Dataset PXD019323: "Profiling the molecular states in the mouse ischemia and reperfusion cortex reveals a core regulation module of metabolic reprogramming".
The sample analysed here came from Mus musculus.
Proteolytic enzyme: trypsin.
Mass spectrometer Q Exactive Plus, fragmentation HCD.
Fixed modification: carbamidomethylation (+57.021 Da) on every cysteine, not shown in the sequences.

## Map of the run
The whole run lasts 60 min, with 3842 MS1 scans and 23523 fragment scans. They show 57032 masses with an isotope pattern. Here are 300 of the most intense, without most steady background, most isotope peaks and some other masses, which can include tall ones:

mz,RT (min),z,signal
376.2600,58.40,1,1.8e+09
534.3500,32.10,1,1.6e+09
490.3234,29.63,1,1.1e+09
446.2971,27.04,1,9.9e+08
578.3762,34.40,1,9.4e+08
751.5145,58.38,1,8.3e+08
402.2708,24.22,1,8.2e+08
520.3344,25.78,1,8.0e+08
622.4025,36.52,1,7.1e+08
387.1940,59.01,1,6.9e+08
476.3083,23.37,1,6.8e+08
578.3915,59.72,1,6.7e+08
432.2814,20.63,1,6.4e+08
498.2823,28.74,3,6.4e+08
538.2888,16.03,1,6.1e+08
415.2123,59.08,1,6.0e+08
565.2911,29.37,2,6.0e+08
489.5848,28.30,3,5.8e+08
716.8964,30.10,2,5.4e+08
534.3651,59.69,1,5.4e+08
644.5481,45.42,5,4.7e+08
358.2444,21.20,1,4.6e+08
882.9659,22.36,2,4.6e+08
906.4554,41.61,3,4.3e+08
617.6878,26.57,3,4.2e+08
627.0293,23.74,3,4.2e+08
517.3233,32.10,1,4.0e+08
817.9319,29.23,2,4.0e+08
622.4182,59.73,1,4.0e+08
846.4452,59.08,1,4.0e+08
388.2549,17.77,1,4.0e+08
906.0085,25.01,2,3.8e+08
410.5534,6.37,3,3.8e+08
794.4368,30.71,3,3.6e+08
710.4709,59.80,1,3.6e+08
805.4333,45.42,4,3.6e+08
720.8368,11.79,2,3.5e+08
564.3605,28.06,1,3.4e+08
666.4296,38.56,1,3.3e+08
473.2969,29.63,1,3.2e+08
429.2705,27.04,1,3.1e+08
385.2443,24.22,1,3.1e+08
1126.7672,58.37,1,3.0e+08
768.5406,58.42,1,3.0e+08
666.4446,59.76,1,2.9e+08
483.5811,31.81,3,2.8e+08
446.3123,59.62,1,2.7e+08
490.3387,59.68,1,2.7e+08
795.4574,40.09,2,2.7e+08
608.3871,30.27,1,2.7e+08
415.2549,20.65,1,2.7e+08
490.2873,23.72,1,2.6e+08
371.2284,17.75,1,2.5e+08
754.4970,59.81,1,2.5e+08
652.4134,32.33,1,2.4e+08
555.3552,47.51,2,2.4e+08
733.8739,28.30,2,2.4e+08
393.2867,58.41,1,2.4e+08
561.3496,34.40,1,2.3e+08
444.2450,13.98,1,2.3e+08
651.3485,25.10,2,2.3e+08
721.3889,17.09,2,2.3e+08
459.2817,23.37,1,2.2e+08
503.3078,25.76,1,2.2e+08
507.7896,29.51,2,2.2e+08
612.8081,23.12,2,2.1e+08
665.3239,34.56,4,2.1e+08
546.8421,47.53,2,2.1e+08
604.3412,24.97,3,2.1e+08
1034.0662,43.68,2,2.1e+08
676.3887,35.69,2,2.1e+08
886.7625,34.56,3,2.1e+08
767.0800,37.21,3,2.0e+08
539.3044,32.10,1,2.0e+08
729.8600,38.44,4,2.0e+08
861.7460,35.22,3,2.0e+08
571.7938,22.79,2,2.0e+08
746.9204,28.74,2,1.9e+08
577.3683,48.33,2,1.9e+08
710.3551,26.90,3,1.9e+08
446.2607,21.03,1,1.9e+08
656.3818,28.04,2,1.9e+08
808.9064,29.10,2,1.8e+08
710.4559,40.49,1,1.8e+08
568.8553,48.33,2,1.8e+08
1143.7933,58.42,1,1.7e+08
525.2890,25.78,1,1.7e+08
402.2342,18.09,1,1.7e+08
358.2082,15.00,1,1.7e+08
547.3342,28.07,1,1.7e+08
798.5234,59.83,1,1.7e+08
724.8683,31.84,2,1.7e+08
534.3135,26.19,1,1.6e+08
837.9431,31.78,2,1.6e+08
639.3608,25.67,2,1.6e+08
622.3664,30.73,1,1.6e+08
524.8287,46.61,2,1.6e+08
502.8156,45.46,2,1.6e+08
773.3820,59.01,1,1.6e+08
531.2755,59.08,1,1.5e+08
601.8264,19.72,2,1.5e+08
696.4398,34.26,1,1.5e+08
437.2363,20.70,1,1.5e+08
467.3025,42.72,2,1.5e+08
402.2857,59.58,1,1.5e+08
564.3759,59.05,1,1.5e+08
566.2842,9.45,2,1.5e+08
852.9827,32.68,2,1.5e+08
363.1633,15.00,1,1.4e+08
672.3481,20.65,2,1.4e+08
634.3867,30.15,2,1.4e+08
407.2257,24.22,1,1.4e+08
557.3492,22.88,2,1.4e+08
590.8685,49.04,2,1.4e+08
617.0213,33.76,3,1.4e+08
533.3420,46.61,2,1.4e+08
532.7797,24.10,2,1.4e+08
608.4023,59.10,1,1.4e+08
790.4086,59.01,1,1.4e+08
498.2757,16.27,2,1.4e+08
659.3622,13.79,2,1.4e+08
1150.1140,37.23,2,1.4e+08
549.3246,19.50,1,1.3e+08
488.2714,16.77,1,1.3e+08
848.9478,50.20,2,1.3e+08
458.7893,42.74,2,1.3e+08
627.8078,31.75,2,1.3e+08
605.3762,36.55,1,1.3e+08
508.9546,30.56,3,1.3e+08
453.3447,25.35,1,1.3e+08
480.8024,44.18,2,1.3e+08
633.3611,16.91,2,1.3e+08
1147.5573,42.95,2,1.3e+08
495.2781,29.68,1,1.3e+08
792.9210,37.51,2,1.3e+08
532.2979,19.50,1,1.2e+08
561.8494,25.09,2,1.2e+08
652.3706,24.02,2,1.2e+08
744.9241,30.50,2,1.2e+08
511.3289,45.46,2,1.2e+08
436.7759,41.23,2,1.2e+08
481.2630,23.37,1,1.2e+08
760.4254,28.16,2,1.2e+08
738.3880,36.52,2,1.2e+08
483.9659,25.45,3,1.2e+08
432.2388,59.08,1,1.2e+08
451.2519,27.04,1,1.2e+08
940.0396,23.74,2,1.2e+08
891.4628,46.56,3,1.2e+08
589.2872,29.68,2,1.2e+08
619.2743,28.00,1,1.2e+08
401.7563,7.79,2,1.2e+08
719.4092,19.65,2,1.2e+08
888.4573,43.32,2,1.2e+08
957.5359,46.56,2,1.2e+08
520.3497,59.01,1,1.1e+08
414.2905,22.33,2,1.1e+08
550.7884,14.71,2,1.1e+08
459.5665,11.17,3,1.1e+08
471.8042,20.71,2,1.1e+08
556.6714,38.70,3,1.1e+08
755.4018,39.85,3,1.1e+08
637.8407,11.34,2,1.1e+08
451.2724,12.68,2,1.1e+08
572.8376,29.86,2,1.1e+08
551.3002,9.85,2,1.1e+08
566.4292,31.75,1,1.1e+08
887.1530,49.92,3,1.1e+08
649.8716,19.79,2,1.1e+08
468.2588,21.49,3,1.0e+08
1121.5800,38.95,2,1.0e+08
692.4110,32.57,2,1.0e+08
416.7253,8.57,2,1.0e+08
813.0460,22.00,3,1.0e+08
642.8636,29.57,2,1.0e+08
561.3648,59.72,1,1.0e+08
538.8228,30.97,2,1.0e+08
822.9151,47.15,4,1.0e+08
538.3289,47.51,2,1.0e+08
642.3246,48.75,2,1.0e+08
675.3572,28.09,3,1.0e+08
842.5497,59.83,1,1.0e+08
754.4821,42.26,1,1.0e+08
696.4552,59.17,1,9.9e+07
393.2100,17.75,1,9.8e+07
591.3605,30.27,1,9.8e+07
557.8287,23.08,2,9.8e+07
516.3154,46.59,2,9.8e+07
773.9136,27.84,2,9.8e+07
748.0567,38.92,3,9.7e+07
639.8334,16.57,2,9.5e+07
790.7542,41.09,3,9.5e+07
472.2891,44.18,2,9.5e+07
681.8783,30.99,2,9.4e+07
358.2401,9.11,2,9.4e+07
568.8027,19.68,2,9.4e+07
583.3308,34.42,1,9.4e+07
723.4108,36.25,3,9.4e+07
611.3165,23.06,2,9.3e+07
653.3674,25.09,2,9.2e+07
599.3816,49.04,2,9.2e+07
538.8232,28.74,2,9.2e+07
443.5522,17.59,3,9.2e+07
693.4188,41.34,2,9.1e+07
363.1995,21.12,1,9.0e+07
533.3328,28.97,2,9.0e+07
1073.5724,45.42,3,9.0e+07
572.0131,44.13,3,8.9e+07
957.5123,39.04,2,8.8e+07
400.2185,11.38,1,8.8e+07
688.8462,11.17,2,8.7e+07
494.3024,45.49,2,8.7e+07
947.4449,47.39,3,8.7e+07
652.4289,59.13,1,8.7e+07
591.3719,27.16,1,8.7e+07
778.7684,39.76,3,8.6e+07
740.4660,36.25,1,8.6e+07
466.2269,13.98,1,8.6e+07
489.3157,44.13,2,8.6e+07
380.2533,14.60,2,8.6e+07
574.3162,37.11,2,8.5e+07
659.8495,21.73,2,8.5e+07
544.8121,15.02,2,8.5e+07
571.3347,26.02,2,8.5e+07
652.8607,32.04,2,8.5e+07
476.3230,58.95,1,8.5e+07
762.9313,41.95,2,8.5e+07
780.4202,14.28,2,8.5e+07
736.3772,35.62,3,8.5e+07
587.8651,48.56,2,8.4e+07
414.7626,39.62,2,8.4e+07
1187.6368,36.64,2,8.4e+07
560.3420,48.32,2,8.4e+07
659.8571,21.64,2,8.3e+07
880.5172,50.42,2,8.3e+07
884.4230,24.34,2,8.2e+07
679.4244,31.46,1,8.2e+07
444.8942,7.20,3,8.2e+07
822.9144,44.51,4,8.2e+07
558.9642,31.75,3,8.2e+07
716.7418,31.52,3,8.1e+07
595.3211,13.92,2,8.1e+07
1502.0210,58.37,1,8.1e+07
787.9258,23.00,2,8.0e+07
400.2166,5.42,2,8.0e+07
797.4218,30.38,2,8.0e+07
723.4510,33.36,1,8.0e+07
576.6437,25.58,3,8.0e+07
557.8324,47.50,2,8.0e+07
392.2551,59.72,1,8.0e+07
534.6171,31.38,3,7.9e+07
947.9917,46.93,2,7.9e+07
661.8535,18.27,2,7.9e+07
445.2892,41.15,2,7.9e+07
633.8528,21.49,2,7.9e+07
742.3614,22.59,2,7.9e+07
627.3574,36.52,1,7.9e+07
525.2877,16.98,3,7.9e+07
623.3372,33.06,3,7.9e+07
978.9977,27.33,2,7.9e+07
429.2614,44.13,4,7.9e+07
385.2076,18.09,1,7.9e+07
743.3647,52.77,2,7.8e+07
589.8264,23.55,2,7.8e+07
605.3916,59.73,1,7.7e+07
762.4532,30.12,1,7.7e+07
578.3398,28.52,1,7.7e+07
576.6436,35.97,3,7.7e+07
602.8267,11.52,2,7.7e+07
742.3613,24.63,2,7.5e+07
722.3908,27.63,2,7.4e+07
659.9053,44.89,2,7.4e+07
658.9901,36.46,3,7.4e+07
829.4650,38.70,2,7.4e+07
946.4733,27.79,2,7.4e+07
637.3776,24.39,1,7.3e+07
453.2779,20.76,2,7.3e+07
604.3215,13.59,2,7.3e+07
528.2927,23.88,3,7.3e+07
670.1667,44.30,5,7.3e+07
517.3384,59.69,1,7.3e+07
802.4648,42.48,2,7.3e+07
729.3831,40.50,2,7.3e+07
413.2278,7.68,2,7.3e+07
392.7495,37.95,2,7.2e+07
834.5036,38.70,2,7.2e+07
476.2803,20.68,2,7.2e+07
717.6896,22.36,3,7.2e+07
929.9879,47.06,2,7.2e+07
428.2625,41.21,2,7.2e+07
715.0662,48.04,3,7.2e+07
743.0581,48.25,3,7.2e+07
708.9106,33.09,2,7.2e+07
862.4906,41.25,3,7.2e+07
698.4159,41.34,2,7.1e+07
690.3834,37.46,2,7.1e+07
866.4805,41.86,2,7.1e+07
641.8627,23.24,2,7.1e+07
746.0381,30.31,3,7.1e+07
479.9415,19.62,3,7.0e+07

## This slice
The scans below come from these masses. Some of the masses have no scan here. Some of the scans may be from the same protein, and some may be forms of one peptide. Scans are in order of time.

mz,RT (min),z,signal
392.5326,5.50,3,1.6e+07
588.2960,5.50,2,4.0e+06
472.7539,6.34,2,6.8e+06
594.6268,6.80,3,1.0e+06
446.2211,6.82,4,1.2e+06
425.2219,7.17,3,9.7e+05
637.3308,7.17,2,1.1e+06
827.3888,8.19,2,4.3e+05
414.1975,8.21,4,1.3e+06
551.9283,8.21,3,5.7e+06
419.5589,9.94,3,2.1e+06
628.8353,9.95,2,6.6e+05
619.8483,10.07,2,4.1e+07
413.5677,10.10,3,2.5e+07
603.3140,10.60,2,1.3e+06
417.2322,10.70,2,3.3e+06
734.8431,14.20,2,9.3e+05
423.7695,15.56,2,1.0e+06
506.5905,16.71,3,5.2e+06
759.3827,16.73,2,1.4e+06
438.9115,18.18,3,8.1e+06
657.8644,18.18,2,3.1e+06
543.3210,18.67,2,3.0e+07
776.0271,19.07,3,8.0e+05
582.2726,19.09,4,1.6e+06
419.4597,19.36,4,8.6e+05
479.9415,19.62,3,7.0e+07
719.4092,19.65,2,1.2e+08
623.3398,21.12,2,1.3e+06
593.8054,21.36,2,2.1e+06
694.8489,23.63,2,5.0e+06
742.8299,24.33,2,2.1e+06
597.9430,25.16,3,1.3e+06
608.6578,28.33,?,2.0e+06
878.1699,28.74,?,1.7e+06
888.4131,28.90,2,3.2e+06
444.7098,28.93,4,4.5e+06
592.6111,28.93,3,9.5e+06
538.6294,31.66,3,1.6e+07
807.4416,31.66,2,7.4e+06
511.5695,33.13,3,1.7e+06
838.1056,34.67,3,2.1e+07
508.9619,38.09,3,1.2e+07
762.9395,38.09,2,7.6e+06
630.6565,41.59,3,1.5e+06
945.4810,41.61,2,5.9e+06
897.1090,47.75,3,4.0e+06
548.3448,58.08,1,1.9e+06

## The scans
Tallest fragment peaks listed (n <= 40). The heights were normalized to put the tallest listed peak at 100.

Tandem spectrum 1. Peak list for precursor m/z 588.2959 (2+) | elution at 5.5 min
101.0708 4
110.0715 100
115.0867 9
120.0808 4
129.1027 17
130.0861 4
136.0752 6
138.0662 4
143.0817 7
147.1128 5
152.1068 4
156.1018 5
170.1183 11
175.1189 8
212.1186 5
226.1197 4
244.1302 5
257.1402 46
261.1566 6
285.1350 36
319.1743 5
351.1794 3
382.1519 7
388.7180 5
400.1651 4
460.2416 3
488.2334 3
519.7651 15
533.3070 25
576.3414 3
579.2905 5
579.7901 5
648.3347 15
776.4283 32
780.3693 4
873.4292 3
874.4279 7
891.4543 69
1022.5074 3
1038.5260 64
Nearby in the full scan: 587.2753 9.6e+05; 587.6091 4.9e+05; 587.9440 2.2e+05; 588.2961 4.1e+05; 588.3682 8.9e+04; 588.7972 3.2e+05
Match: HFDKDK(hib)SGR (90%)
Labelled peaks: 110.0715 immonium H, 120.0808 immonium F, 175.1189 y1, 244.1302 internal DK, 257.1402 a2, 285.1350 b2, 319.1743 y3, 382.1519 b3-18, 388.7180 y6(2+), 400.1651 b3, 519.7651 y8(2+), 533.3070 y4, 579.2905 prec-18(2+), 579.7901 prec-17(2+), 648.3347 y5, 776.4283 y6, 874.4279 y7-17, 891.4543 y7, 1038.5260 y8

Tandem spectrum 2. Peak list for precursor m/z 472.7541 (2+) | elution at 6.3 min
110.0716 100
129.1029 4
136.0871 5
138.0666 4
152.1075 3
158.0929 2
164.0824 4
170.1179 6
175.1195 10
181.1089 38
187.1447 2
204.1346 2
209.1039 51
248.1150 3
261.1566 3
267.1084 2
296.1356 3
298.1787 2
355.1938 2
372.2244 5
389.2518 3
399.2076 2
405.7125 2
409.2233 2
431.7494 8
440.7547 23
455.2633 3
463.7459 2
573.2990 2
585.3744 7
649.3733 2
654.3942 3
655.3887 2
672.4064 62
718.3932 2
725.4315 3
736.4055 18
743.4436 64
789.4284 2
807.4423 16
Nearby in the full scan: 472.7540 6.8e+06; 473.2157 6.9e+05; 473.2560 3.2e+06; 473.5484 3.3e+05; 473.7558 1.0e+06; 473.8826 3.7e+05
Match: HASLM(ox)K(hib)R (90%)
Labelled peaks: 110.0716 immonium H, 158.0929 y1-17, 175.1195 y1, 181.1089 a2, 209.1039 b2, 296.1356 b3, 372.2244 y2-17, 389.2518 y2, 409.2233 b4, 440.7547 prec-64(2+), 463.7459 prec-18(2+), 585.3744 y4-64, 649.3733 y4, 672.4064 y5-64, 718.3932 y5-18, 736.4055 y5, 743.4436 y6-64, 789.4284 y6-18, 807.4423 y6

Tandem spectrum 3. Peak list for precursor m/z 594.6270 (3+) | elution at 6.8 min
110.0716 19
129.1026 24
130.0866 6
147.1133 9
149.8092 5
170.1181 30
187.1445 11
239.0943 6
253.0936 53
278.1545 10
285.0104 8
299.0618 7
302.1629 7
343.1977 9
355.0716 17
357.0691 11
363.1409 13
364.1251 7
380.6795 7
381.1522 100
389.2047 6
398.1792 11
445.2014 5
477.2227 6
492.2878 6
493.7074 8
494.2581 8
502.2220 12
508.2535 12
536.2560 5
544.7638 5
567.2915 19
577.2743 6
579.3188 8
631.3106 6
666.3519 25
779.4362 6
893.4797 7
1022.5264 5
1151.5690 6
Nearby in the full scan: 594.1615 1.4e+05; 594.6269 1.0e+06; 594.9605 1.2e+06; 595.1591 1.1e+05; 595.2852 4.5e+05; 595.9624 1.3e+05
Match: KNNHHEENISSK(hib)MK (90%)
Labelled peaks: 110.0716 immonium H, 129.1026 y1-18, 130.0866 y1-17, 147.1133 y1, 278.1545 y2, 380.6795 b6(2+), 389.2047 internal SSK(hib), 445.2014 b7(2+), 477.2227 b4-17, 492.2878 y3, 493.7074 b8-17(2+), 502.2220 b8(2+), 579.3188 y4, 631.3106 b5, 666.3519 y5, 779.4362 y6, 893.4797 y7, 1022.5264 y8, 1151.5690 y9

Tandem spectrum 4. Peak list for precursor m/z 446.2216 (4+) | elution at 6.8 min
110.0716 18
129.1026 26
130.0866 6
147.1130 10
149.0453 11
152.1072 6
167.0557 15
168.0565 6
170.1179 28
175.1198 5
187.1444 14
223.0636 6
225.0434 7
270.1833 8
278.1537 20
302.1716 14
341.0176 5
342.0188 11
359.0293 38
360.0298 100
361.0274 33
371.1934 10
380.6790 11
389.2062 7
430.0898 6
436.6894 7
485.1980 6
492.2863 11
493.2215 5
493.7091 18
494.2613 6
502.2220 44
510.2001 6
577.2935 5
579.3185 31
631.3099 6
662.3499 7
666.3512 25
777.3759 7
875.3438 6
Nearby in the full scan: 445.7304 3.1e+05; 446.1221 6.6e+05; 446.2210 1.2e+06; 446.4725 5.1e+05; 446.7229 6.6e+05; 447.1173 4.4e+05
Same neutral mass as scan 3, in a different charge state and at about the same time. Recurring here: that scan's b5, b6(2+), b8(2+), y1, y2, y3, y4 and y5.
Match: KNNHHEENISSK(hib)MK (90%)
Labelled peaks: 110.0716 immonium H, 129.1026 y1-18, 130.0866 y1-17, 147.1130 y1, 278.1537 y2, 371.1934 internal SSK(hib)-18, 380.6790 b6(2+), 389.2062 internal SSK(hib), 436.6894 b7-17(2+), 492.2863 y3, 493.2215 b8-18(2+), 493.7091 b8-17(2+), 502.2220 b8(2+), 579.3185 y4, 631.3099 b5, 666.3512 y5

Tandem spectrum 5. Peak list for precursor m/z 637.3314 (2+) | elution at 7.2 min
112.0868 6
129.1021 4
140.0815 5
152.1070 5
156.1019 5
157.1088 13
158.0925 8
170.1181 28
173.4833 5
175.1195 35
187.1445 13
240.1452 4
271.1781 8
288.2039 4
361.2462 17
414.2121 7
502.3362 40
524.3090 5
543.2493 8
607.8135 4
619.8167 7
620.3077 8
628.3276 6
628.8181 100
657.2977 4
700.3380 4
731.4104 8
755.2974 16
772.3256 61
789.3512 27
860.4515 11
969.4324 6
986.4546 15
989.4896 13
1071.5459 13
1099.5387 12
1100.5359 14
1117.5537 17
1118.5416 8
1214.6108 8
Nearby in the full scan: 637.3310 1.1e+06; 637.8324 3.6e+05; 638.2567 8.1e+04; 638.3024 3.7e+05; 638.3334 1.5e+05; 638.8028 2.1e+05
Match: RQEENDK(hib)LR (90%)
Labelled peaks: 112.0868 immonium R-17, 157.1088 y1-18, 158.0925 y1-17, 175.1195 y1, 271.1781 y2-17, 288.2039 y2, 414.2121 b3, 502.3362 y3, 543.2493 b4, 628.3276 prec-18(2+), 628.8181 prec-17(2+), 657.2977 b5, 731.4104 y5, 755.2974 b6-17, 772.3256 b6, 860.4515 y6, 969.4324 b7-17, 986.4546 b7, 989.4896 y7, 1071.5459 a8, 1099.5387 b8, 1100.5359 y8-17, 1117.5537 y8

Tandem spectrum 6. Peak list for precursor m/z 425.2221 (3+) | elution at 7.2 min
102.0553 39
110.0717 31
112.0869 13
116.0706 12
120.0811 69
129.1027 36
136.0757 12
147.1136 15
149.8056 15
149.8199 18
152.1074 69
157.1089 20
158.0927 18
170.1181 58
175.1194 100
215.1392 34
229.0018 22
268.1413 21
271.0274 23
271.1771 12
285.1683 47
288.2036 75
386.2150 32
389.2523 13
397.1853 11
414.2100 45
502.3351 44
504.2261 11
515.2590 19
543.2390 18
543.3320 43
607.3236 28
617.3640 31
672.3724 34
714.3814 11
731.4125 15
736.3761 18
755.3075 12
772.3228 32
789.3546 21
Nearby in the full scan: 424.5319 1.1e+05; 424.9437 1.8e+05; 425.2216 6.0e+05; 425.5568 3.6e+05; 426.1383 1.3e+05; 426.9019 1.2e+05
The same neutral mass as scan 5, at another charge and at about the same time. Recurring here: scan 5's b3, b6, y1, y2, y3 and y5.
Match: RQEENDK(hib)LR (90%)
Labelled peaks: 102.0553 immonium E, 112.0869 immonium R-17, 157.1089 y1-18, 158.0927 y1-17, 175.1194 y1, 268.1413 b2-17, 271.1771 y2-17, 285.1683 b2, 288.2036 y2, 386.2150 a3, 397.1853 b3-17, 414.2100 b3, 502.3351 y3, 617.3640 y4, 714.3814 y5-17, 731.4125 y5, 772.3228 b6

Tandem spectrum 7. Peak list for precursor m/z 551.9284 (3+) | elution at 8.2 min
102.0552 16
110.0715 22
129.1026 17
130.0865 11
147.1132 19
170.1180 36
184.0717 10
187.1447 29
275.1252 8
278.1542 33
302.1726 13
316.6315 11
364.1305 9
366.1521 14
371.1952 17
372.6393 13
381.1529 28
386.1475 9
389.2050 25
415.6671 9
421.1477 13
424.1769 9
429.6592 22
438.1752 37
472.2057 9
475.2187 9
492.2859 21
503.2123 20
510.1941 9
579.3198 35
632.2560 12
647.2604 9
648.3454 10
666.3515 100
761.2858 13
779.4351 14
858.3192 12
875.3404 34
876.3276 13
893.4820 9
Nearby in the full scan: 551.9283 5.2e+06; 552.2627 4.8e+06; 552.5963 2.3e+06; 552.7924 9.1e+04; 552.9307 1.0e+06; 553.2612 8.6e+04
Against scan 4, the neutral mass is about 128.09 Da lighter. The peaks in common include scan 4's y1, y2, y3, y4 and y5. Moved by the same mass, divided by the ion's charge: that scan's b5 to 503.2123 (b4 here), b6(2+) to 316.6315 (b5(2+) here), b8(2+) to 438.1752 (b7(2+) here).
Match: NNHHEENISSK(hib)MK (90%)
Labelled peaks: 102.0552 immonium E, 110.0715 immonium H, 129.1026 y1-18, 130.0865 y1-17, 147.1132 y1, 275.1252 internal HH, 278.1542 y2, 302.1726 internal SK(hib), 316.6315 b5(2+), 366.1521 b3, 371.1952 internal SSK(hib)-18, 372.6393 b6-17(2+), 381.1529 b6(2+), 389.2050 internal SSK(hib), 429.6592 b7-17(2+), 438.1752 b7(2+), 475.2187 a4, 492.2859 y3, 503.2123 b4, 510.1941 internal HEEN, 579.3198 y4, 632.2560 b5, 648.3454 y5-18, 666.3515 y5, 779.4351 y6, 858.3192 b7-17, 875.3404 b7, 893.4820 y7

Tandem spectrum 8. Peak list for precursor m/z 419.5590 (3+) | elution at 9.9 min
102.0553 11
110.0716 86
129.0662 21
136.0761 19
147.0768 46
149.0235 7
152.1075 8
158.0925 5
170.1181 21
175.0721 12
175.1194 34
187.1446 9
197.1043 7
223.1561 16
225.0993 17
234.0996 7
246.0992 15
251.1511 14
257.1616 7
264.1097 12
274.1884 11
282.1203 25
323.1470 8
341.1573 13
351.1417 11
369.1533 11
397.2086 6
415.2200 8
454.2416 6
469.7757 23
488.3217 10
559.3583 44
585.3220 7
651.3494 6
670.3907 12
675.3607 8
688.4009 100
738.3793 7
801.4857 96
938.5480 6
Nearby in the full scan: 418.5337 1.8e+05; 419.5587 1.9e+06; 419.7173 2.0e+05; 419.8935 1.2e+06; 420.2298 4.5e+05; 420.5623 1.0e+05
Match: SSGSHLEAK(hib)VR (90%)
Labelled peaks: 102.0553 immonium E, 110.0716 immonium H, 147.0768 a2, 158.0925 y1-17, 175.0721 b2, 175.1194 y1, 197.1043 internal SH-28, 223.1561 internal HL-28, 225.0993 internal SH, 251.1511 internal HL, 257.1616 y2-17, 264.1097 internal GSH-18, 274.1884 y2, 282.1203 internal GSH, 369.1533 internal SGSH, 397.2086 internal EAK(hib)-18, 415.2200 internal EAK(hib), 469.7757 y7(2+), 488.3217 y3, 559.3583 y4, 585.3220 y10(2+), 670.3907 y5-18, 688.4009 y5, 801.4857 y6, 938.5480 y7

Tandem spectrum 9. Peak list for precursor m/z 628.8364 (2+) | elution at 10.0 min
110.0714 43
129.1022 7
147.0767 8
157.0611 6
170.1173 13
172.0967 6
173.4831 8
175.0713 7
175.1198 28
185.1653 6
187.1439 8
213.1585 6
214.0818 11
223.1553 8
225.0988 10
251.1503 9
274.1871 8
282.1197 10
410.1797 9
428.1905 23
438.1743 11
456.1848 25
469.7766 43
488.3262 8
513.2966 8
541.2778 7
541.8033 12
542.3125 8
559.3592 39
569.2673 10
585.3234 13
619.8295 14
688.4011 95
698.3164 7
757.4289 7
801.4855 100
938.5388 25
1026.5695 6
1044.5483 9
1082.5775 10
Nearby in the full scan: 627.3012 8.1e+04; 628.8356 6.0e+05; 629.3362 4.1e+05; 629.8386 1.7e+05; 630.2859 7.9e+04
Same neutral mass as scan 8, in a different charge state and at about the same time. Recurring here: scan 8's y2, y3, y4, y5, y6, y7, y7(2+) and y10(2+).
Match: SSGSHLEAK(hib)VR (90%)
Labelled peaks: 110.0714 immonium H, 147.0767 a2, 157.0611 b2-18, 175.0713 b2, 175.1198 y1, 214.0818 b3-18, 223.1553 internal HL-28, 225.0988 internal SH, 251.1503 internal HL, 274.1871 y2, 282.1197 internal GSH, 428.1905 a5, 438.1743 b5-18, 456.1848 b5, 469.7766 y7(2+), 488.3262 y3, 513.2966 y8(2+), 541.2778 a6, 541.8033 y9(2+), 559.3592 y4, 569.2673 b6, 585.3234 y10(2+), 619.8295 prec-18(2+), 688.4011 y5, 698.3164 b7, 801.4855 y6, 938.5388 y7, 1082.5775 y9

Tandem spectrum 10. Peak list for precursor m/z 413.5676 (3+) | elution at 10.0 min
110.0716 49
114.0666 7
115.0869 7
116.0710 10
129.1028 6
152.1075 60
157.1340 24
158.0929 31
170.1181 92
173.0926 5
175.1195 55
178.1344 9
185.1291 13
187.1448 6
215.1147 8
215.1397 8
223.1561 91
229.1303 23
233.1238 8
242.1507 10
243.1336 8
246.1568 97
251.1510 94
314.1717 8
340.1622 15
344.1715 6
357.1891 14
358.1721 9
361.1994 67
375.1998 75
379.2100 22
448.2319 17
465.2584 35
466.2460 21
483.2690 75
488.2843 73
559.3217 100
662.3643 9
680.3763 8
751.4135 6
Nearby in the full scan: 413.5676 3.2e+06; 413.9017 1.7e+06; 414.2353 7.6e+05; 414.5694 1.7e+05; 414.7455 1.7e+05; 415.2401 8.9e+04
Match: HIQSK(hib)AIEAR (90%)
Labelled peaks: 110.0716 immonium H, 157.1340 internal AI-28, 158.0929 y1-17, 175.1195 y1, 185.1291 internal AI, 215.1397 internal IE-28, 223.1561 a2, 229.1303 y2-17, 242.1507 internal IQ, 243.1336 internal IE, 246.1568 y2, 251.1510 b2, 314.1717 internal AIE, 357.1891 y3-18, 358.1721 y3-17, 361.1994 b3-18, 375.1998 y3, 379.2100 b3, 448.2319 b4-18, 466.2460 b4, 488.2843 y4, 559.3217 y5, 662.3643 b5-18, 680.3763 b5, 751.4135 b6

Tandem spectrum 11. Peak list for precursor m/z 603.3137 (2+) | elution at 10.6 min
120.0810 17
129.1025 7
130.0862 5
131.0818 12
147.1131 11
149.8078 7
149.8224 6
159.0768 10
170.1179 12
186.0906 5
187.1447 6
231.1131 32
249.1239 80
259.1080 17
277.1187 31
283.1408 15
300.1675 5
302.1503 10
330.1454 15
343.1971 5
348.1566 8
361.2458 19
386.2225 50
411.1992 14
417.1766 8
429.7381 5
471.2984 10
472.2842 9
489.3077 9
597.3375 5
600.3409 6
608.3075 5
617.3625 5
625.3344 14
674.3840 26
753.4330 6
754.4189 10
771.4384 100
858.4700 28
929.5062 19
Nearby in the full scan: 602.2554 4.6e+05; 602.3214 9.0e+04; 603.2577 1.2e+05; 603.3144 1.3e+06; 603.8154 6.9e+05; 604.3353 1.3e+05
Match: EFASPGQQK(hib)K (90%)
Labelled peaks: 120.0810 immonium F, 129.1025 y1-18, 130.0862 y1-17, 131.0818 internal AS-28, 147.1131 y1, 159.0768 internal AS, 249.1239 a2, 259.1080 b2-18, 277.1187 b2, 283.1408 internal PGQ, 330.1454 b3-18, 343.1971 internal QK(hib), 348.1566 b3, 361.2458 y2, 386.2225 y6(2+), 411.1992 internal PGQQ, 417.1766 b4-18, 429.7381 y7(2+), 489.3077 y3, 600.3409 y4-17, 617.3625 y4, 625.3344 internal PGQQK(hib), 674.3840 y5, 771.4384 y6, 858.4700 y7, 929.5062 y8

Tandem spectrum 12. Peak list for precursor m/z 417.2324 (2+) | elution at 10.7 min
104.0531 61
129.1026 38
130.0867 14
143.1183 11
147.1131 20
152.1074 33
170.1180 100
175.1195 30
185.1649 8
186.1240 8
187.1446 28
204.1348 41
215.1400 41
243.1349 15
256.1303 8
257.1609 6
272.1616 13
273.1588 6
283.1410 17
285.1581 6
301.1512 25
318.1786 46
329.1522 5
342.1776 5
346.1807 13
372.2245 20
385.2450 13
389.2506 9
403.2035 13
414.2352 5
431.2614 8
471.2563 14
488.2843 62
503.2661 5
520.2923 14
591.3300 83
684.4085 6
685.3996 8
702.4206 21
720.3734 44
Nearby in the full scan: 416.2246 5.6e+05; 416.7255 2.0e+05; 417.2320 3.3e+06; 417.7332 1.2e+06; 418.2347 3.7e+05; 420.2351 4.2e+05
Match: MK(hib)GLNGK (90%)
Labelled peaks: 104.0531 immonium M, 129.1026 y1-18, 130.0867 y1-17, 147.1131 y1, 186.1240 y2-18, 204.1348 y2, 285.1581 internal GLN, 301.1512 y3-17, 318.1786 y3, 329.1522 b2-17, 342.1776 internal GLNG, 346.1807 b2, 385.2450 internal K(hib)GL, 403.2035 b3, 414.2352 y4-17, 431.2614 y4, 471.2563 y5-17, 488.2843 y5, 702.4206 y6

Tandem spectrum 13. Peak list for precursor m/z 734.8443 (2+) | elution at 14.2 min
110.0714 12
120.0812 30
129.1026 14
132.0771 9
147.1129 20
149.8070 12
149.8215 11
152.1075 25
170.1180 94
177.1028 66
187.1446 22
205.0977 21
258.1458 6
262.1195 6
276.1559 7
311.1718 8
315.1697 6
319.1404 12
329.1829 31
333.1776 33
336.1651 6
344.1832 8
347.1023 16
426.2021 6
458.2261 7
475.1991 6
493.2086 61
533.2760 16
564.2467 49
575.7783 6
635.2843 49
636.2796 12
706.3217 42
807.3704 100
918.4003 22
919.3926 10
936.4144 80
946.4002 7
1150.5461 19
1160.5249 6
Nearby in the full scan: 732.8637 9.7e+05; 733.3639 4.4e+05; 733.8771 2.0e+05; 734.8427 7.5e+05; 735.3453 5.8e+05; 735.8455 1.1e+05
Match: GFNK(hib)ETAAACGEK (90%)
Labelled peaks: 120.0812 immonium F, 129.1026 y1-18, 147.1129 y1, 177.1028 a2, 205.0977 b2, 258.1458 y2-18, 262.1195 internal FN, 276.1559 y2, 315.1697 y3-18, 319.1404 b3, 329.1829 internal NK(hib), 333.1776 y3, 344.1832 internal K(hib)E, 347.1023 internal CGE, 458.2261 internal NK(hib)E, 475.1991 y4-18, 493.2086 y4, 533.2760 b4, 564.2467 y5, 575.7783 y10(2+), 635.2843 y6, 706.3217 y7, 807.3704 y8, 918.4003 y9-18, 919.3926 y9-17, 936.4144 y9, 1150.5461 y10

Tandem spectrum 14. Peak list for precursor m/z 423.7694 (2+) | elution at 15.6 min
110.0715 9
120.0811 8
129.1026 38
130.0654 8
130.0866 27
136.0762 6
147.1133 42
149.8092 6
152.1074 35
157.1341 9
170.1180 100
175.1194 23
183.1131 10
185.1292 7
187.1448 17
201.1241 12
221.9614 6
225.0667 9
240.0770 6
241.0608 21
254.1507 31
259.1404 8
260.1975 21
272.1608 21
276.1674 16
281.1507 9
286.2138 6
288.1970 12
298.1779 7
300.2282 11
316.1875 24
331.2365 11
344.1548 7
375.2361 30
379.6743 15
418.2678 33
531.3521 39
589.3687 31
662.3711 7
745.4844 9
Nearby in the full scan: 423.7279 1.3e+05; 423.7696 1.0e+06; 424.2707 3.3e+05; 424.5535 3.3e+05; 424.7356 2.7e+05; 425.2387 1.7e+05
Match: TK(hib)ISALK (90%)
Labelled peaks: 129.1026 y1-18, 130.0866 y1-17, 147.1133 y1, 201.1241 y4-17(2+), 254.1507 internal ISA-18, 260.1975 y2, 272.1608 internal ISA, 298.1779 b2-18, 316.1875 b2, 331.2365 y3, 418.2678 y4, 531.3521 y5, 745.4844 y6

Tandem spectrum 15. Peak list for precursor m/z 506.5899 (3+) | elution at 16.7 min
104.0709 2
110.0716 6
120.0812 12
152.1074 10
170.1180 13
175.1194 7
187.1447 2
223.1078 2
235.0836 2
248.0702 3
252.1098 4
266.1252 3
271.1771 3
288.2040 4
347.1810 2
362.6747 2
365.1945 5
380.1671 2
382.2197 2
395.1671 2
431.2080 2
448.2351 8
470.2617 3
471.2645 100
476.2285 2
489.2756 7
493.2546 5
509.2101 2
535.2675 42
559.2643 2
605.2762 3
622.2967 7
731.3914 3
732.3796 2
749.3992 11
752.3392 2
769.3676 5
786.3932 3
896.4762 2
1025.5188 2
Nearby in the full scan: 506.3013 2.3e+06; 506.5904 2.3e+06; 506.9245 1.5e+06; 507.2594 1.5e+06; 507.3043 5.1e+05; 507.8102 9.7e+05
Match: LNHQEFK(hib)SCLR (90%)
Labelled peaks: 110.0716 immonium H, 120.0812 immonium F, 175.1194 y1, 248.0702 internal SC, 252.1098 internal NH, 266.1252 internal HQ, 271.1771 y2-17, 288.2040 y2, 347.1810 b3-18, 365.1945 b3, 380.1671 internal NHQ, 395.1671 internal HQE, 431.2080 y3-17, 448.2351 y3, 476.2285 b4-17, 493.2546 b4, 509.2101 internal NHQE, 535.2675 y4, 605.2762 b5-17, 622.2967 b5, 731.3914 y5-18, 732.3796 y5-17, 749.3992 y5, 752.3392 b6-17, 769.3676 b6, 896.4762 y6, 1025.5188 y7

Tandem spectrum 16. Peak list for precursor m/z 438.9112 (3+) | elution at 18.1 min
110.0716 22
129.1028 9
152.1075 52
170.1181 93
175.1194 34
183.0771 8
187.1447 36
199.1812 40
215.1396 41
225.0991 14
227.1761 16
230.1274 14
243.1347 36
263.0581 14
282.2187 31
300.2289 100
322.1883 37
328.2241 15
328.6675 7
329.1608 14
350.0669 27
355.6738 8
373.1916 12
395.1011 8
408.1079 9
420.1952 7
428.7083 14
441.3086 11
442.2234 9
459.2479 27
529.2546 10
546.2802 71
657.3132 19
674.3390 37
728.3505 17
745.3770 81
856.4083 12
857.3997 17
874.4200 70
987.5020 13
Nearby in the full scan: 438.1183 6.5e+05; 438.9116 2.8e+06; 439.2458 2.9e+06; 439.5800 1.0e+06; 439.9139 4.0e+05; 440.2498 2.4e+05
Match: K(hib)LLEAQSHFR (90%)
Labelled peaks: 110.0716 immonium H, 175.1194 y1, 187.1447 a1, 199.1812 internal LL-28, 215.1396 internal LE-28, 225.0991 internal SH, 227.1761 internal LL, 230.1274 y3(2+), 243.1347 internal LE, 300.2289 a2, 322.1883 y2, 328.2241 b2, 328.6675 y5-18(2+), 329.1608 y5-17(2+), 373.1916 y6(2+), 428.7083 y7-18(2+), 441.3086 b3, 442.2234 y3-17, 459.2479 y3, 529.2546 y4-17, 546.2802 y4, 657.3132 y5-17, 674.3390 y5, 728.3505 y6-17, 745.3770 y6, 856.4083 y7-18, 857.3997 y7-17, 874.4200 y7, 987.5020 y8

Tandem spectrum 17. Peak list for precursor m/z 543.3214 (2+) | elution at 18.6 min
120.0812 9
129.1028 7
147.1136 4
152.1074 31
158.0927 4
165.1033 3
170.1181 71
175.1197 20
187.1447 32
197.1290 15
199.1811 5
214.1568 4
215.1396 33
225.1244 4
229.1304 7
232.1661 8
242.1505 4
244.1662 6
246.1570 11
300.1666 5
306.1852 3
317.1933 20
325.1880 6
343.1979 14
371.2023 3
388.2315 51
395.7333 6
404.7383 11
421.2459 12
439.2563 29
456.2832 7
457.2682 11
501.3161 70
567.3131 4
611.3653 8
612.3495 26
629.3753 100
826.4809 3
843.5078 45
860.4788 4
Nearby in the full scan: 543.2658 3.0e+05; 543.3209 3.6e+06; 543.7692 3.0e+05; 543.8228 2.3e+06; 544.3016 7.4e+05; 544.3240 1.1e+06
Match: ELK(hib)QLAAAR (90%)
Labelled peaks: 158.0927 y1-17, 175.1197 y1, 214.1568 internal QL-28, 215.1396 a2, 225.1244 b2-18, 229.1304 y2-17, 242.1505 internal QL, 246.1570 y2, 300.1666 y3-17, 317.1933 y3, 343.1979 internal K(hib)Q, 371.2023 y4-17, 388.2315 y4, 439.2563 b3-18, 456.2832 internal LK(hib)Q, 457.2682 b3, 501.3161 y5, 567.3131 b4-18, 612.3495 y6-17, 629.3753 y6, 826.4809 y7-17, 843.5078 y7

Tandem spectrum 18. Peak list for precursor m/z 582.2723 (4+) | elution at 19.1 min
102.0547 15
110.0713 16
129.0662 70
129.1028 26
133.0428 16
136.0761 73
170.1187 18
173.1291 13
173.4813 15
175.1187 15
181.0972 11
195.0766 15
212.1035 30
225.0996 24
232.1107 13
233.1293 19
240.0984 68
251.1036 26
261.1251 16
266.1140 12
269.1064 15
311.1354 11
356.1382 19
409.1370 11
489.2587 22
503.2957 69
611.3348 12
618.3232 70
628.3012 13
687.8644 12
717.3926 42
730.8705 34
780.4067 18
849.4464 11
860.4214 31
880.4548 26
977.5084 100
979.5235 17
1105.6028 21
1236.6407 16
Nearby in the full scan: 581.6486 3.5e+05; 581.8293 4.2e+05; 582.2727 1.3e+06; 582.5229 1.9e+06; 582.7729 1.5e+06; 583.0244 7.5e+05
Match: EQADYCVSHMKPYVDGK(hib)GR (90%)
Labelled peaks: 102.0547 a1, 110.0713 immonium H, 133.0428 immonium C(cam), 136.0761 immonium Y, 175.1187 y1, 225.0996 internal SH, 233.1293 internal PY-28, 240.0984 b2-18, 261.1251 internal PY, 269.1064 internal HM, 311.1354 b3-18, 356.1382 internal SHM, 489.2587 y8(2+), 503.2957 y4, 618.3232 y5, 628.3012 y15(3+), 717.3926 y6, 730.8705 y12(2+), 780.4067 y13(2+), 860.4214 y14(2+), 880.4548 y7, 977.5084 y8, 1105.6028 y9, 1236.6407 y10

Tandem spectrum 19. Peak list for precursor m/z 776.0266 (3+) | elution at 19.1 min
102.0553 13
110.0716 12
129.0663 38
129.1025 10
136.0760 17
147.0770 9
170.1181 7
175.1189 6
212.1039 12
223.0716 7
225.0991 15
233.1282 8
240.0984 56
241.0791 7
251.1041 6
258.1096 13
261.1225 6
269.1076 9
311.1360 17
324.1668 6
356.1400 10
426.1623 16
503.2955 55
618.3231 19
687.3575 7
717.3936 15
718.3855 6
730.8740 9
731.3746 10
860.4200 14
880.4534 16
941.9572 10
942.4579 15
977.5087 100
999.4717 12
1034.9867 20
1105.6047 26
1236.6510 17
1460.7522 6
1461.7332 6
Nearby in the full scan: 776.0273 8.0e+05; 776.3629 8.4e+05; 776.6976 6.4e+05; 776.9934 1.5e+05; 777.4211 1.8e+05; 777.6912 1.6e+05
The same neutral mass as scan 18, at another charge and at about the same time. Recurring here: scan 18's y5, y6, y7, y8, y9, y10, y12(2+) and y14(2+).
Match: EQADYCVSHMKPYVDGK(hib)GR (90%)
Labelled peaks: 102.0553 a1, 110.0716 immonium H, 136.0760 immonium Y, 175.1189 y1, 225.0991 internal SH, 233.1282 internal PY-28, 240.0984 b2-18, 241.0791 b2-17, 258.1096 b2, 261.1225 internal PY, 269.1076 internal HM, 311.1360 b3-18, 324.1668 internal VSH, 356.1400 internal SHM, 426.1623 b4-18, 503.2955 y4, 618.3231 y5, 687.3575 y11(2+), 717.3936 y6, 730.8740 y12(2+), 731.3746 y12(2+)+i, 860.4200 y14(2+), 880.4534 y7, 941.9572 y15(2+), 942.4579 y15(2+)+i, 977.5087 y8, 999.4717 y16(2+), 1034.9867 y17(2+), 1105.6047 y9, 1236.6510 y10, 1460.7522 y12

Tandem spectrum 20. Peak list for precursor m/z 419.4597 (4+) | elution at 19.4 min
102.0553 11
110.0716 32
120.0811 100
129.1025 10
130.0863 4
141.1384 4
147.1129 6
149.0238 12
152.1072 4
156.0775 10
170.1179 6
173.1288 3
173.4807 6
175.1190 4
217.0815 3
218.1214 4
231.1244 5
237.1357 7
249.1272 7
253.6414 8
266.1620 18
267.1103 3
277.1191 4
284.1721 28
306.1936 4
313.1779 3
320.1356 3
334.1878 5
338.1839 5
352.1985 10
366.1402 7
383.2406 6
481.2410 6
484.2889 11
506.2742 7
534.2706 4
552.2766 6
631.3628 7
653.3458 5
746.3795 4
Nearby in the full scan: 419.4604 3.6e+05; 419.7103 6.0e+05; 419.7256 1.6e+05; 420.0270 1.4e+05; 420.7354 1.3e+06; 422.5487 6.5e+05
Match: K(hib)HEAFETDFTVHK (90%)
Labelled peaks: 102.0553 immonium E, 110.0716 immonium H, 120.0811 immonium F, 129.1025 y1-18, 130.0863 y1-17, 147.1129 y1, 217.0815 internal TD, 237.1357 internal VH, 266.1620 y2-18, 267.1103 internal HE, 277.1191 internal FE, 284.1721 y2, 334.1878 b2-18, 338.1839 internal TVH, 352.1985 b2, 383.2406 y3, 481.2410 b3, 484.2889 y4, 534.2706 b4-18, 552.2766 b4, 631.3628 y5, 746.3795 y6

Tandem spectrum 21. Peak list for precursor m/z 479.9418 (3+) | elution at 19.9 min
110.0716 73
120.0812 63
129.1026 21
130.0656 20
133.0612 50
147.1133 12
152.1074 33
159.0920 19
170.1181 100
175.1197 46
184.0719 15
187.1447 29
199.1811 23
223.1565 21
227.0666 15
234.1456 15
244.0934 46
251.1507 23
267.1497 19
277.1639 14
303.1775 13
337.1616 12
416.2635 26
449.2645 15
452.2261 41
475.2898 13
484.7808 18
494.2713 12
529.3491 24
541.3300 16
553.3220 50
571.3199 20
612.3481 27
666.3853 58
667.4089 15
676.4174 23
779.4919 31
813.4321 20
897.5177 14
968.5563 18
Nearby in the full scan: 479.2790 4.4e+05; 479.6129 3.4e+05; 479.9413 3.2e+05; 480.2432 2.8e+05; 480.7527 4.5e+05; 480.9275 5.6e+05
Match: DQLLAAK(hib)HIQSK (90%)
Labelled peaks: 110.0716 immonium H, 129.1026 y1-18, 147.1133 y1, 227.0666 b2-17, 234.1456 y2, 244.0934 b2, 449.2645 y7(2+), 475.2898 y4, 484.7808 y8(2+), 494.2713 internal AAK(hib)H, 612.3481 y5, 897.5177 y7, 968.5563 y8

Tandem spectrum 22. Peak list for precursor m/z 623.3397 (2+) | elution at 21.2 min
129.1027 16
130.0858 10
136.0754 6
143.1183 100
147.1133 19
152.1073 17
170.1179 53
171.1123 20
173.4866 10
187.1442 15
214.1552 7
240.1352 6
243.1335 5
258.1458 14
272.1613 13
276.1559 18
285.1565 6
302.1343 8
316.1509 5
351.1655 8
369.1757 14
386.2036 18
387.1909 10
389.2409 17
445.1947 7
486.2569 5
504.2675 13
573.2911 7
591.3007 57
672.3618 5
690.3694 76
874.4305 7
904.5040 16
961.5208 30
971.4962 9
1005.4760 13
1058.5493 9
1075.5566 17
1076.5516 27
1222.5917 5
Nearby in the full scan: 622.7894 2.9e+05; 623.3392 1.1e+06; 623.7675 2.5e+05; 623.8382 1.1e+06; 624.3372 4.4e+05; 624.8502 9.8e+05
Match: GLNGK(hib)VSDLEK (90%)
Labelled peaks: 129.1027 y1-18, 130.0858 y1-17, 143.1183 a2, 147.1133 y1, 171.1123 b2, 243.1335 internal LE, 258.1458 y2-18, 272.1613 internal GK(hib), 276.1559 y2, 285.1565 b3, 302.1343 internal VSD, 316.1509 internal SDL, 386.2036 internal NGK(hib), 389.2409 y3, 445.1947 internal SDLE, 486.2569 y4-18, 504.2675 y4, 573.2911 y5-18, 591.3007 y5, 672.3618 y6-18, 690.3694 y6, 904.5040 y7, 961.5208 y8, 1075.5566 y9

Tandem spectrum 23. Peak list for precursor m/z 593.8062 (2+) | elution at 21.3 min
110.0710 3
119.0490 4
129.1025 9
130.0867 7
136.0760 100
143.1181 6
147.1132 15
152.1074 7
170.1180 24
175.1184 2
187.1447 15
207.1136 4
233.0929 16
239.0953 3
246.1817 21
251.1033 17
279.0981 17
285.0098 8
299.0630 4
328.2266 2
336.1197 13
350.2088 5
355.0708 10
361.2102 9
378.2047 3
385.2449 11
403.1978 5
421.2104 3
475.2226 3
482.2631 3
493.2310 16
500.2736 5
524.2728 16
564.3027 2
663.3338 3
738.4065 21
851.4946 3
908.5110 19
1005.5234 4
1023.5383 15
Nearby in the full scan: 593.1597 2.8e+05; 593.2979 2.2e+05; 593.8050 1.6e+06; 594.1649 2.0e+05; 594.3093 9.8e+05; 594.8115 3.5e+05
Match: YDGLK(hib)YDVK (90%)
Labelled peaks: 129.1025 y1-18, 130.0867 y1-17, 136.0760 immonium Y, 147.1132 y1, 246.1817 y2, 251.1033 a2, 279.0981 b2, 328.2266 internal LK(hib), 336.1197 b3, 350.2088 internal K(hib)Y-28, 361.2102 y3, 378.2047 internal K(hib)Y, 385.2449 internal GLK(hib), 493.2310 internal K(hib)YD, 500.2736 internal DGLK(hib), 524.2728 y4, 663.3338 b5, 738.4065 y5, 851.4946 y6, 908.5110 y7, 1005.5234 y8-18, 1023.5383 y8

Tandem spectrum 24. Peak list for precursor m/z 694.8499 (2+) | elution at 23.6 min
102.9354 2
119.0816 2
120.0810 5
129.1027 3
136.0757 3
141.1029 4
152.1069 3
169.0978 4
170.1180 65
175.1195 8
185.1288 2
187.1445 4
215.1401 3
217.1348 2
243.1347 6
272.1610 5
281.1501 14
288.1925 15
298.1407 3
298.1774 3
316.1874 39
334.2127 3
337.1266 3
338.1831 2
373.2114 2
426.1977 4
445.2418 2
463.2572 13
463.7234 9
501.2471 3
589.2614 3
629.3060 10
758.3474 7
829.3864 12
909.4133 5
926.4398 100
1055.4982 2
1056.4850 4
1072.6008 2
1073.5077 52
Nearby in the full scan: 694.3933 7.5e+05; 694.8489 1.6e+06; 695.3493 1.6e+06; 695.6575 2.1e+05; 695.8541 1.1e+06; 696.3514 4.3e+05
Match: TK(hib)FPAEQYYR (90%)
Labelled peaks: 120.0810 immonium F, 136.0757 immonium Y, 141.1029 internal PA-28, 169.0978 internal PA, 175.1195 y1, 288.1925 a2, 298.1407 internal PAE, 298.1774 b2-18, 316.1874 b2, 338.1831 y2, 426.1977 internal PAEQ, 445.2418 b3-18, 463.2572 b3, 463.7234 y7(2+), 501.2471 y3, 589.2614 internal PAEQY, 629.3060 y4, 758.3474 y5, 829.3864 y6, 909.4133 y7-17, 926.4398 y7, 1055.4982 y8-18, 1056.4850 y8-17, 1073.5077 y8

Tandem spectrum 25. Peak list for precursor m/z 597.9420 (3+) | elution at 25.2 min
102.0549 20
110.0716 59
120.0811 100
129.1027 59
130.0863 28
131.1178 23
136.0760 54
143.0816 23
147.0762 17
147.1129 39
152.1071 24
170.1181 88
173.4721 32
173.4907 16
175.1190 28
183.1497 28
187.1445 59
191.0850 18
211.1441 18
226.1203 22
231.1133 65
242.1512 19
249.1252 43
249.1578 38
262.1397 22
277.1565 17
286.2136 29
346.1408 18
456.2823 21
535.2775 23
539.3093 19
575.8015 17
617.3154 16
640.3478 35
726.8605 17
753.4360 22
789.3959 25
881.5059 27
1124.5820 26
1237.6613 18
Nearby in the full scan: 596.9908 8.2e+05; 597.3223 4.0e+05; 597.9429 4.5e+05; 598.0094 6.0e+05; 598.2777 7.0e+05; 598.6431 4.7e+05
Match: EFSMM(ox)FK(hib)HFDKDK (25%); alternatively EFSM(ox)MFK(hib)HFDKDK (15%)
Labelled peaks (top candidate): 102.0549 a1, 110.0716 immonium H, 120.0811 immonium F, 129.1027 y1-18, 130.0863 y1-17, 147.1129 y1, 249.1252 a2, 262.1397 y2, 346.1408 b3-18, 575.8015 y8(2+), 789.3959 y6

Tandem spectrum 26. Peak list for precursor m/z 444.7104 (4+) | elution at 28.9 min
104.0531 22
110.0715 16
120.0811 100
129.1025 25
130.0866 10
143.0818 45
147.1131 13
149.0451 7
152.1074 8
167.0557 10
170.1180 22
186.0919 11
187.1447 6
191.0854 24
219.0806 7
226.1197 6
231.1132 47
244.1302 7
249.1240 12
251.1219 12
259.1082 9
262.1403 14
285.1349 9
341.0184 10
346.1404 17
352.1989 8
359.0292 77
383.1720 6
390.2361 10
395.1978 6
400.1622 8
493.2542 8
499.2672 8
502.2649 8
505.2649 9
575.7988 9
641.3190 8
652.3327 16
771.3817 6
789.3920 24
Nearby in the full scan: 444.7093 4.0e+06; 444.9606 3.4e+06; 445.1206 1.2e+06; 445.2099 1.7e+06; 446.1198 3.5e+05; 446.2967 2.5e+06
Match: EFSMMFK(hib)HFDKDK (90%)
Labelled peaks: 104.0531 immonium M, 110.0715 immonium H, 120.0811 immonium F, 129.1025 y1-18, 130.0866 y1-17, 147.1131 y1, 191.0854 internal SM-28, 219.0806 internal SM, 244.1302 y2-18, 249.1240 a2, 259.1082 b2-18, 262.1403 y2, 285.1349 internal HF, 346.1404 b3-18, 352.1989 internal K(hib)H, 390.2361 y3, 395.1978 y6(2+), 400.1622 internal HFD, 493.2542 y7-18(2+), 499.2672 internal FK(hib)H, 502.2649 y7(2+), 505.2649 y4, 575.7988 y8(2+), 641.3190 y9(2+), 652.3327 y5, 771.3817 y6-18, 789.3920 y6

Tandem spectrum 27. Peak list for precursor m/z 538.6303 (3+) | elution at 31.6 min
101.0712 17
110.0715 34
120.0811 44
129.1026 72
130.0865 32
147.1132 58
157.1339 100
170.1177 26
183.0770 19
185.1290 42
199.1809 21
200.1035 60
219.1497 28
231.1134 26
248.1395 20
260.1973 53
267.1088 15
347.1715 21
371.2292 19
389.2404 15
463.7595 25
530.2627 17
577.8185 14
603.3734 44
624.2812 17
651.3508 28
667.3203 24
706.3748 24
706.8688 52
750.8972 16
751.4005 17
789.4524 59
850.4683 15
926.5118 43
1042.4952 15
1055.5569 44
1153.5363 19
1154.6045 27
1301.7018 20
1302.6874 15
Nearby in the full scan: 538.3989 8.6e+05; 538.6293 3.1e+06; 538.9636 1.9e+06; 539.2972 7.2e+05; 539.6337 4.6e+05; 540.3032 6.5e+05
Match: LAQFVEHWK(hib)ELK (90%)
Labelled peaks: 101.0712 immonium Q, 110.0715 immonium H, 120.0811 immonium F, 129.1026 y1-18, 130.0865 y1-17, 147.1132 y1, 157.1339 a2, 185.1290 b2, 200.1035 internal AQ, 260.1973 y2, 267.1088 internal EH, 347.1715 internal AQF, 371.2292 y3-18, 389.2404 y3, 463.7595 y6(2+), 530.2627 internal WK(hib)E, 577.8185 y8(2+), 603.3734 y4, 651.3508 y9(2+), 667.3203 internal EHWK(hib), 706.3748 y10-18(2+), 706.8688 y10-17(2+), 750.8972 y11(2+), 751.4005 y11(2+)+i, 789.4524 y5, 926.5118 y6, 1055.5569 y7, 1301.7018 y9

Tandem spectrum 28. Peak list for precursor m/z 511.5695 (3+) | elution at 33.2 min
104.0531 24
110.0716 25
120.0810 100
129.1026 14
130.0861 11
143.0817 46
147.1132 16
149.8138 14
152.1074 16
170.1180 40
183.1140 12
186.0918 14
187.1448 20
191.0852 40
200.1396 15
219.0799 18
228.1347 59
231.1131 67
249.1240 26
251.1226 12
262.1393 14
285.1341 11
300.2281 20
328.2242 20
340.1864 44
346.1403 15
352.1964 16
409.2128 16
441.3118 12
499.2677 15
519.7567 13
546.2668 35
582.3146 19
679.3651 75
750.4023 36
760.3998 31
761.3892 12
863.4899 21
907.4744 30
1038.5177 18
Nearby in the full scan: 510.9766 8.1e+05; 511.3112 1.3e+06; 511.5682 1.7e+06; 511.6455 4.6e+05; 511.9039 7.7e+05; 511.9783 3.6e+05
Compared with scan 26, the neutral mass is about 243.13 Da lighter. Shared peaks include that scan's y1 and y2. Moved by the same mass, divided by the ion's charge: that scan's y5 to 409.2128 (y3 here), y6 to 546.2668 (y4 here), y9(2+) to 519.7567 (y7(2+) here).
Match: EFSMMFK(hib)HFDK (90%)
Labelled peaks: 104.0531 immonium M, 110.0716 immonium H, 120.0810 immonium F, 129.1026 y1-18, 130.0861 y1-17, 147.1132 y1, 249.1240 a2, 262.1393 y2, 346.1403 b3-18, 409.2128 y3, 499.2677 internal FK(hib)H, 519.7567 y7(2+), 546.2668 y4, 760.3998 y5, 907.4744 y6, 1038.5177 y7

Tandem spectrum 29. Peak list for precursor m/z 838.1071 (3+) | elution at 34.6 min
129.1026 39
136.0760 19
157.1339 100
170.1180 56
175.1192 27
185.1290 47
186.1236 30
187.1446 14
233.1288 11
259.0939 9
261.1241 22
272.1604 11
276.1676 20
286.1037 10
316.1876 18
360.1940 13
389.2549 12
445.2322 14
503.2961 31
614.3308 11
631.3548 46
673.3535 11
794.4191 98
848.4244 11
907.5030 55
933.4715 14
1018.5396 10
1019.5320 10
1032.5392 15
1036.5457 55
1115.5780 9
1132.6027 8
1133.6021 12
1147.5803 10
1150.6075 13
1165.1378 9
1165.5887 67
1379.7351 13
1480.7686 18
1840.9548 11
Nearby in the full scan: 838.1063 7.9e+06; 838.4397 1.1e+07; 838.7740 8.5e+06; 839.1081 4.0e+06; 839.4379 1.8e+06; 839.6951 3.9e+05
Match: ALSSEGKPYVTK(hib)EELYQNLTR (90%)
Labelled peaks: 136.0760 immonium Y, 157.1339 a2, 175.1192 y1, 185.1290 b2, 186.1236 y3-18(2+), 233.1288 internal PY-28, 259.0939 internal EE, 261.1241 internal PY, 272.1604 b3, 276.1676 y2, 316.1876 internal TK(hib), 360.1940 internal PYV, 389.2549 y3, 445.2322 internal TK(hib)E, 503.2961 y4, 614.3308 y5-17, 631.3548 y5, 673.3535 b7, 794.4191 y6, 907.5030 y7, 933.4715 b9, 1018.5396 y8-18, 1032.5392 b10, 1036.5457 y8, 1115.5780 b11-18, 1147.5803 y9-18, 1165.5887 y9, 1480.7686 y11

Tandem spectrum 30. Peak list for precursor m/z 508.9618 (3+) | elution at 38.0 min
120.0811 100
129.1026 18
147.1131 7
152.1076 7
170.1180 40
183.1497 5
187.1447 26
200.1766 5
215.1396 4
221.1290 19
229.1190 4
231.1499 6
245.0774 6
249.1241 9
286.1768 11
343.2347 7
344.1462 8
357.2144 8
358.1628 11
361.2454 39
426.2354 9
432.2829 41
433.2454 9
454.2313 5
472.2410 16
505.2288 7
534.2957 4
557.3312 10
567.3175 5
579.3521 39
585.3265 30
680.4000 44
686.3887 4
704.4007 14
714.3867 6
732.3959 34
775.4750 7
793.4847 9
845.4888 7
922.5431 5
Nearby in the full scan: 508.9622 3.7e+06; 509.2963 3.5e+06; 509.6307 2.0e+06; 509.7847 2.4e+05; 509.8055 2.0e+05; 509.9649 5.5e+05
Match: KVEDLFLTFAK(hib)K (90%)
Labelled peaks: 120.0811 immonium F, 129.1026 y1-18, 147.1131 y1, 187.1447 internal LT-28, 200.1766 a2, 215.1396 internal LT, 221.1290 internal TF-28, 229.1190 internal VE, 245.0774 internal ED, 249.1241 internal TF, 286.1768 internal AK(hib), 343.2347 y2-18, 344.1462 internal VED, 357.2144 b3, 358.1628 internal EDL, 361.2454 y2, 432.2829 y3, 433.2454 internal FAK(hib), 454.2313 b4-18, 472.2410 b4, 505.2288 internal EDLF, 534.2957 internal TFAK(hib), 557.3312 a5, 567.3175 b5-18, 579.3521 y4, 585.3265 b5, 680.4000 y5, 704.4007 a6, 714.3867 b6-18, 732.3959 b6, 775.4750 y6-18, 793.4847 y6, 922.5431 y7-18

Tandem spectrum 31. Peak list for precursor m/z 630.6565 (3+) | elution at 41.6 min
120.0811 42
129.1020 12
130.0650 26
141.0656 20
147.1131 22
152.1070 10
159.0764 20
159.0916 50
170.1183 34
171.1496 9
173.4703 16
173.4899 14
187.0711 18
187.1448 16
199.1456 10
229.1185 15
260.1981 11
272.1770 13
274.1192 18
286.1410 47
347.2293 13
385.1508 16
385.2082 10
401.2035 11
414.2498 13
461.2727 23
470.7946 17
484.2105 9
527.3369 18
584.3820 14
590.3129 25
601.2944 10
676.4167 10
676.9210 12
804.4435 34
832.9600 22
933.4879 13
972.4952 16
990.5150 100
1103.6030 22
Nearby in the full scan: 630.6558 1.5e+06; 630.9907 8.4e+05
Match: ADVVESWIGEK(hib)ENSLK (90%)
Labelled peaks: 129.1020 y1-18, 147.1131 y1, 159.0764 a2, 159.0916 immonium W, 171.1496 internal VV-28, 187.0711 b2, 199.1456 internal VV, 229.1185 internal VE, 260.1981 y2, 274.1192 internal SW, 286.1410 b3, 347.2293 y3, 385.2082 b4, 401.2035 internal GEK(hib), 461.2727 y4, 590.3129 y5, 601.2944 b6, 804.4435 y6, 933.4879 y7, 972.4952 y8-18, 990.5150 y8, 1103.6030 y9

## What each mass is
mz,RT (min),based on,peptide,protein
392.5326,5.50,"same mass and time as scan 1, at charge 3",HFDKDK(hib)SGR,Sptan1
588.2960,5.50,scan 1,HFDKDK(hib)SGR,Sptan1
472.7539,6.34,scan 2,HASLM(ox)K(hib)R,Sptan1
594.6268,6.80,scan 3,KNNHHEENISSK(hib)MK,Sptan1
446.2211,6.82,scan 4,KNNHHEENISSK(hib)MK,Sptan1
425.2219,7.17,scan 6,RQEENDK(hib)LR,Sptan1
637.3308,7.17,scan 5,RQEENDK(hib)LR,Sptan1
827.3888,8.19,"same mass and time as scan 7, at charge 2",NNHHEENISSK(hib)MK,Sptan1
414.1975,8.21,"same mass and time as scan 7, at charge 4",NNHHEENISSK(hib)MK,Sptan1
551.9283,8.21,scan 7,NNHHEENISSK(hib)MK,Sptan1
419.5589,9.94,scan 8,SSGSHLEAK(hib)VR,Tmem109
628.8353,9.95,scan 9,SSGSHLEAK(hib)VR,Tmem109
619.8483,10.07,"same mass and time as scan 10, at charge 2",HIQSK(hib)AIEAR,Sptan1
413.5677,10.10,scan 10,HIQSK(hib)AIEAR,Sptan1
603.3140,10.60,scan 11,EFASPGQQK(hib)K,Tmem109
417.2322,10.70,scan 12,MK(hib)GLNGK,Sptan1
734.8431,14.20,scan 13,GFNK(hib)ETAAACGEK,Tsn
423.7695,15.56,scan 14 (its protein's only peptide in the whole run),TK(hib)ISALK,Abr (rests on one peptide)
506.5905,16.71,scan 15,LNHQEFK(hib)SCLR,Sptan1
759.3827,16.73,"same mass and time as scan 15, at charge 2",LNHQEFK(hib)SCLR,Sptan1
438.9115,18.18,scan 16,K(hib)LLEAQSHFR,Sptan1
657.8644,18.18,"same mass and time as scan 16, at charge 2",K(hib)LLEAQSHFR,Sptan1
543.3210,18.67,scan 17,ELK(hib)QLAAAR,Sptan1
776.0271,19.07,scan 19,EQADYCVSHMKPYVDGK(hib)GR,Sptan1
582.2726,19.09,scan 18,EQADYCVSHMKPYVDGK(hib)GR,Sptan1
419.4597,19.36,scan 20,K(hib)HEAFETDFTVHK,Sptan1
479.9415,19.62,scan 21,DQLLAAK(hib)HIQSK,Sptan1
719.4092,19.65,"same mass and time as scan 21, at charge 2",DQLLAAK(hib)HIQSK,Sptan1
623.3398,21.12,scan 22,GLNGK(hib)VSDLEK,Sptan1
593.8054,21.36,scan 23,YDGLK(hib)YDVK,Tsn
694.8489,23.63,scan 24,TK(hib)FPAEQYYR,Tsn
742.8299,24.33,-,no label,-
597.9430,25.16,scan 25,EFSMM(ox)FK(hib)HFDKDK (only a guess),"Sptan1, if the peptide is right"
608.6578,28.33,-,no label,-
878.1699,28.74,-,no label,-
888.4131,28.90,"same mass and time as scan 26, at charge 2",EFSMMFK(hib)HFDKDK,Sptan1
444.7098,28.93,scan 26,EFSMMFK(hib)HFDKDK,Sptan1
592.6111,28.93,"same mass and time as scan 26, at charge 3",EFSMMFK(hib)HFDKDK,Sptan1
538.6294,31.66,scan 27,LAQFVEHWK(hib)ELK,Sptan1
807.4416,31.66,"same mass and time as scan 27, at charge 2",LAQFVEHWK(hib)ELK,Sptan1
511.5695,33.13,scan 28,EFSMMFK(hib)HFDK,Sptan1
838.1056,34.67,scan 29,ALSSEGKPYVTK(hib)EELYQNLTR,Sptan1
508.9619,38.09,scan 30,KVEDLFLTFAK(hib)K,Sptan1
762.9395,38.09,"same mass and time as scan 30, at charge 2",KVEDLFLTFAK(hib)K,Sptan1
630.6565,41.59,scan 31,ADVVESWIGEK(hib)ENSLK,Sptan1
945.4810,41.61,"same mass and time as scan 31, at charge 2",ADVVESWIGEK(hib)ENSLK,Sptan1
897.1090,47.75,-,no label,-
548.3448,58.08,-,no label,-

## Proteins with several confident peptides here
- Scans 1, 2, 3, 4, 5, 6, 7, 10, 12, 15, 16, 17, 18, 19, 20, 21, 22, 26, 27, 28, 29, 30 and 31: 20 peptides of Spectrin alpha chain, non-erythrocytic 1 (Sptan1, P16546). These scans cover residues 1845-1862, 1911-1923, 1939-1963, 1985-2000, 2041-2064, 2078-2099, 2199-2207, 2327-2353 and 2415-2454 of its 2472 residues. Scan 25 may belong here too.
- Scans 8, 9 and 11: 2 peptides of Voltage-gated monoatomic cation channel TMEM109 (Tmem109, Q3UBX0). These scans cover residues 38-47 and 207-217 of its 243 residues.
- Scans 13, 23 and 24: 3 peptides of Translin (Tsn, Q62348). These scans cover residues 77-86, 195-203 and 216-228 of its 228 residues.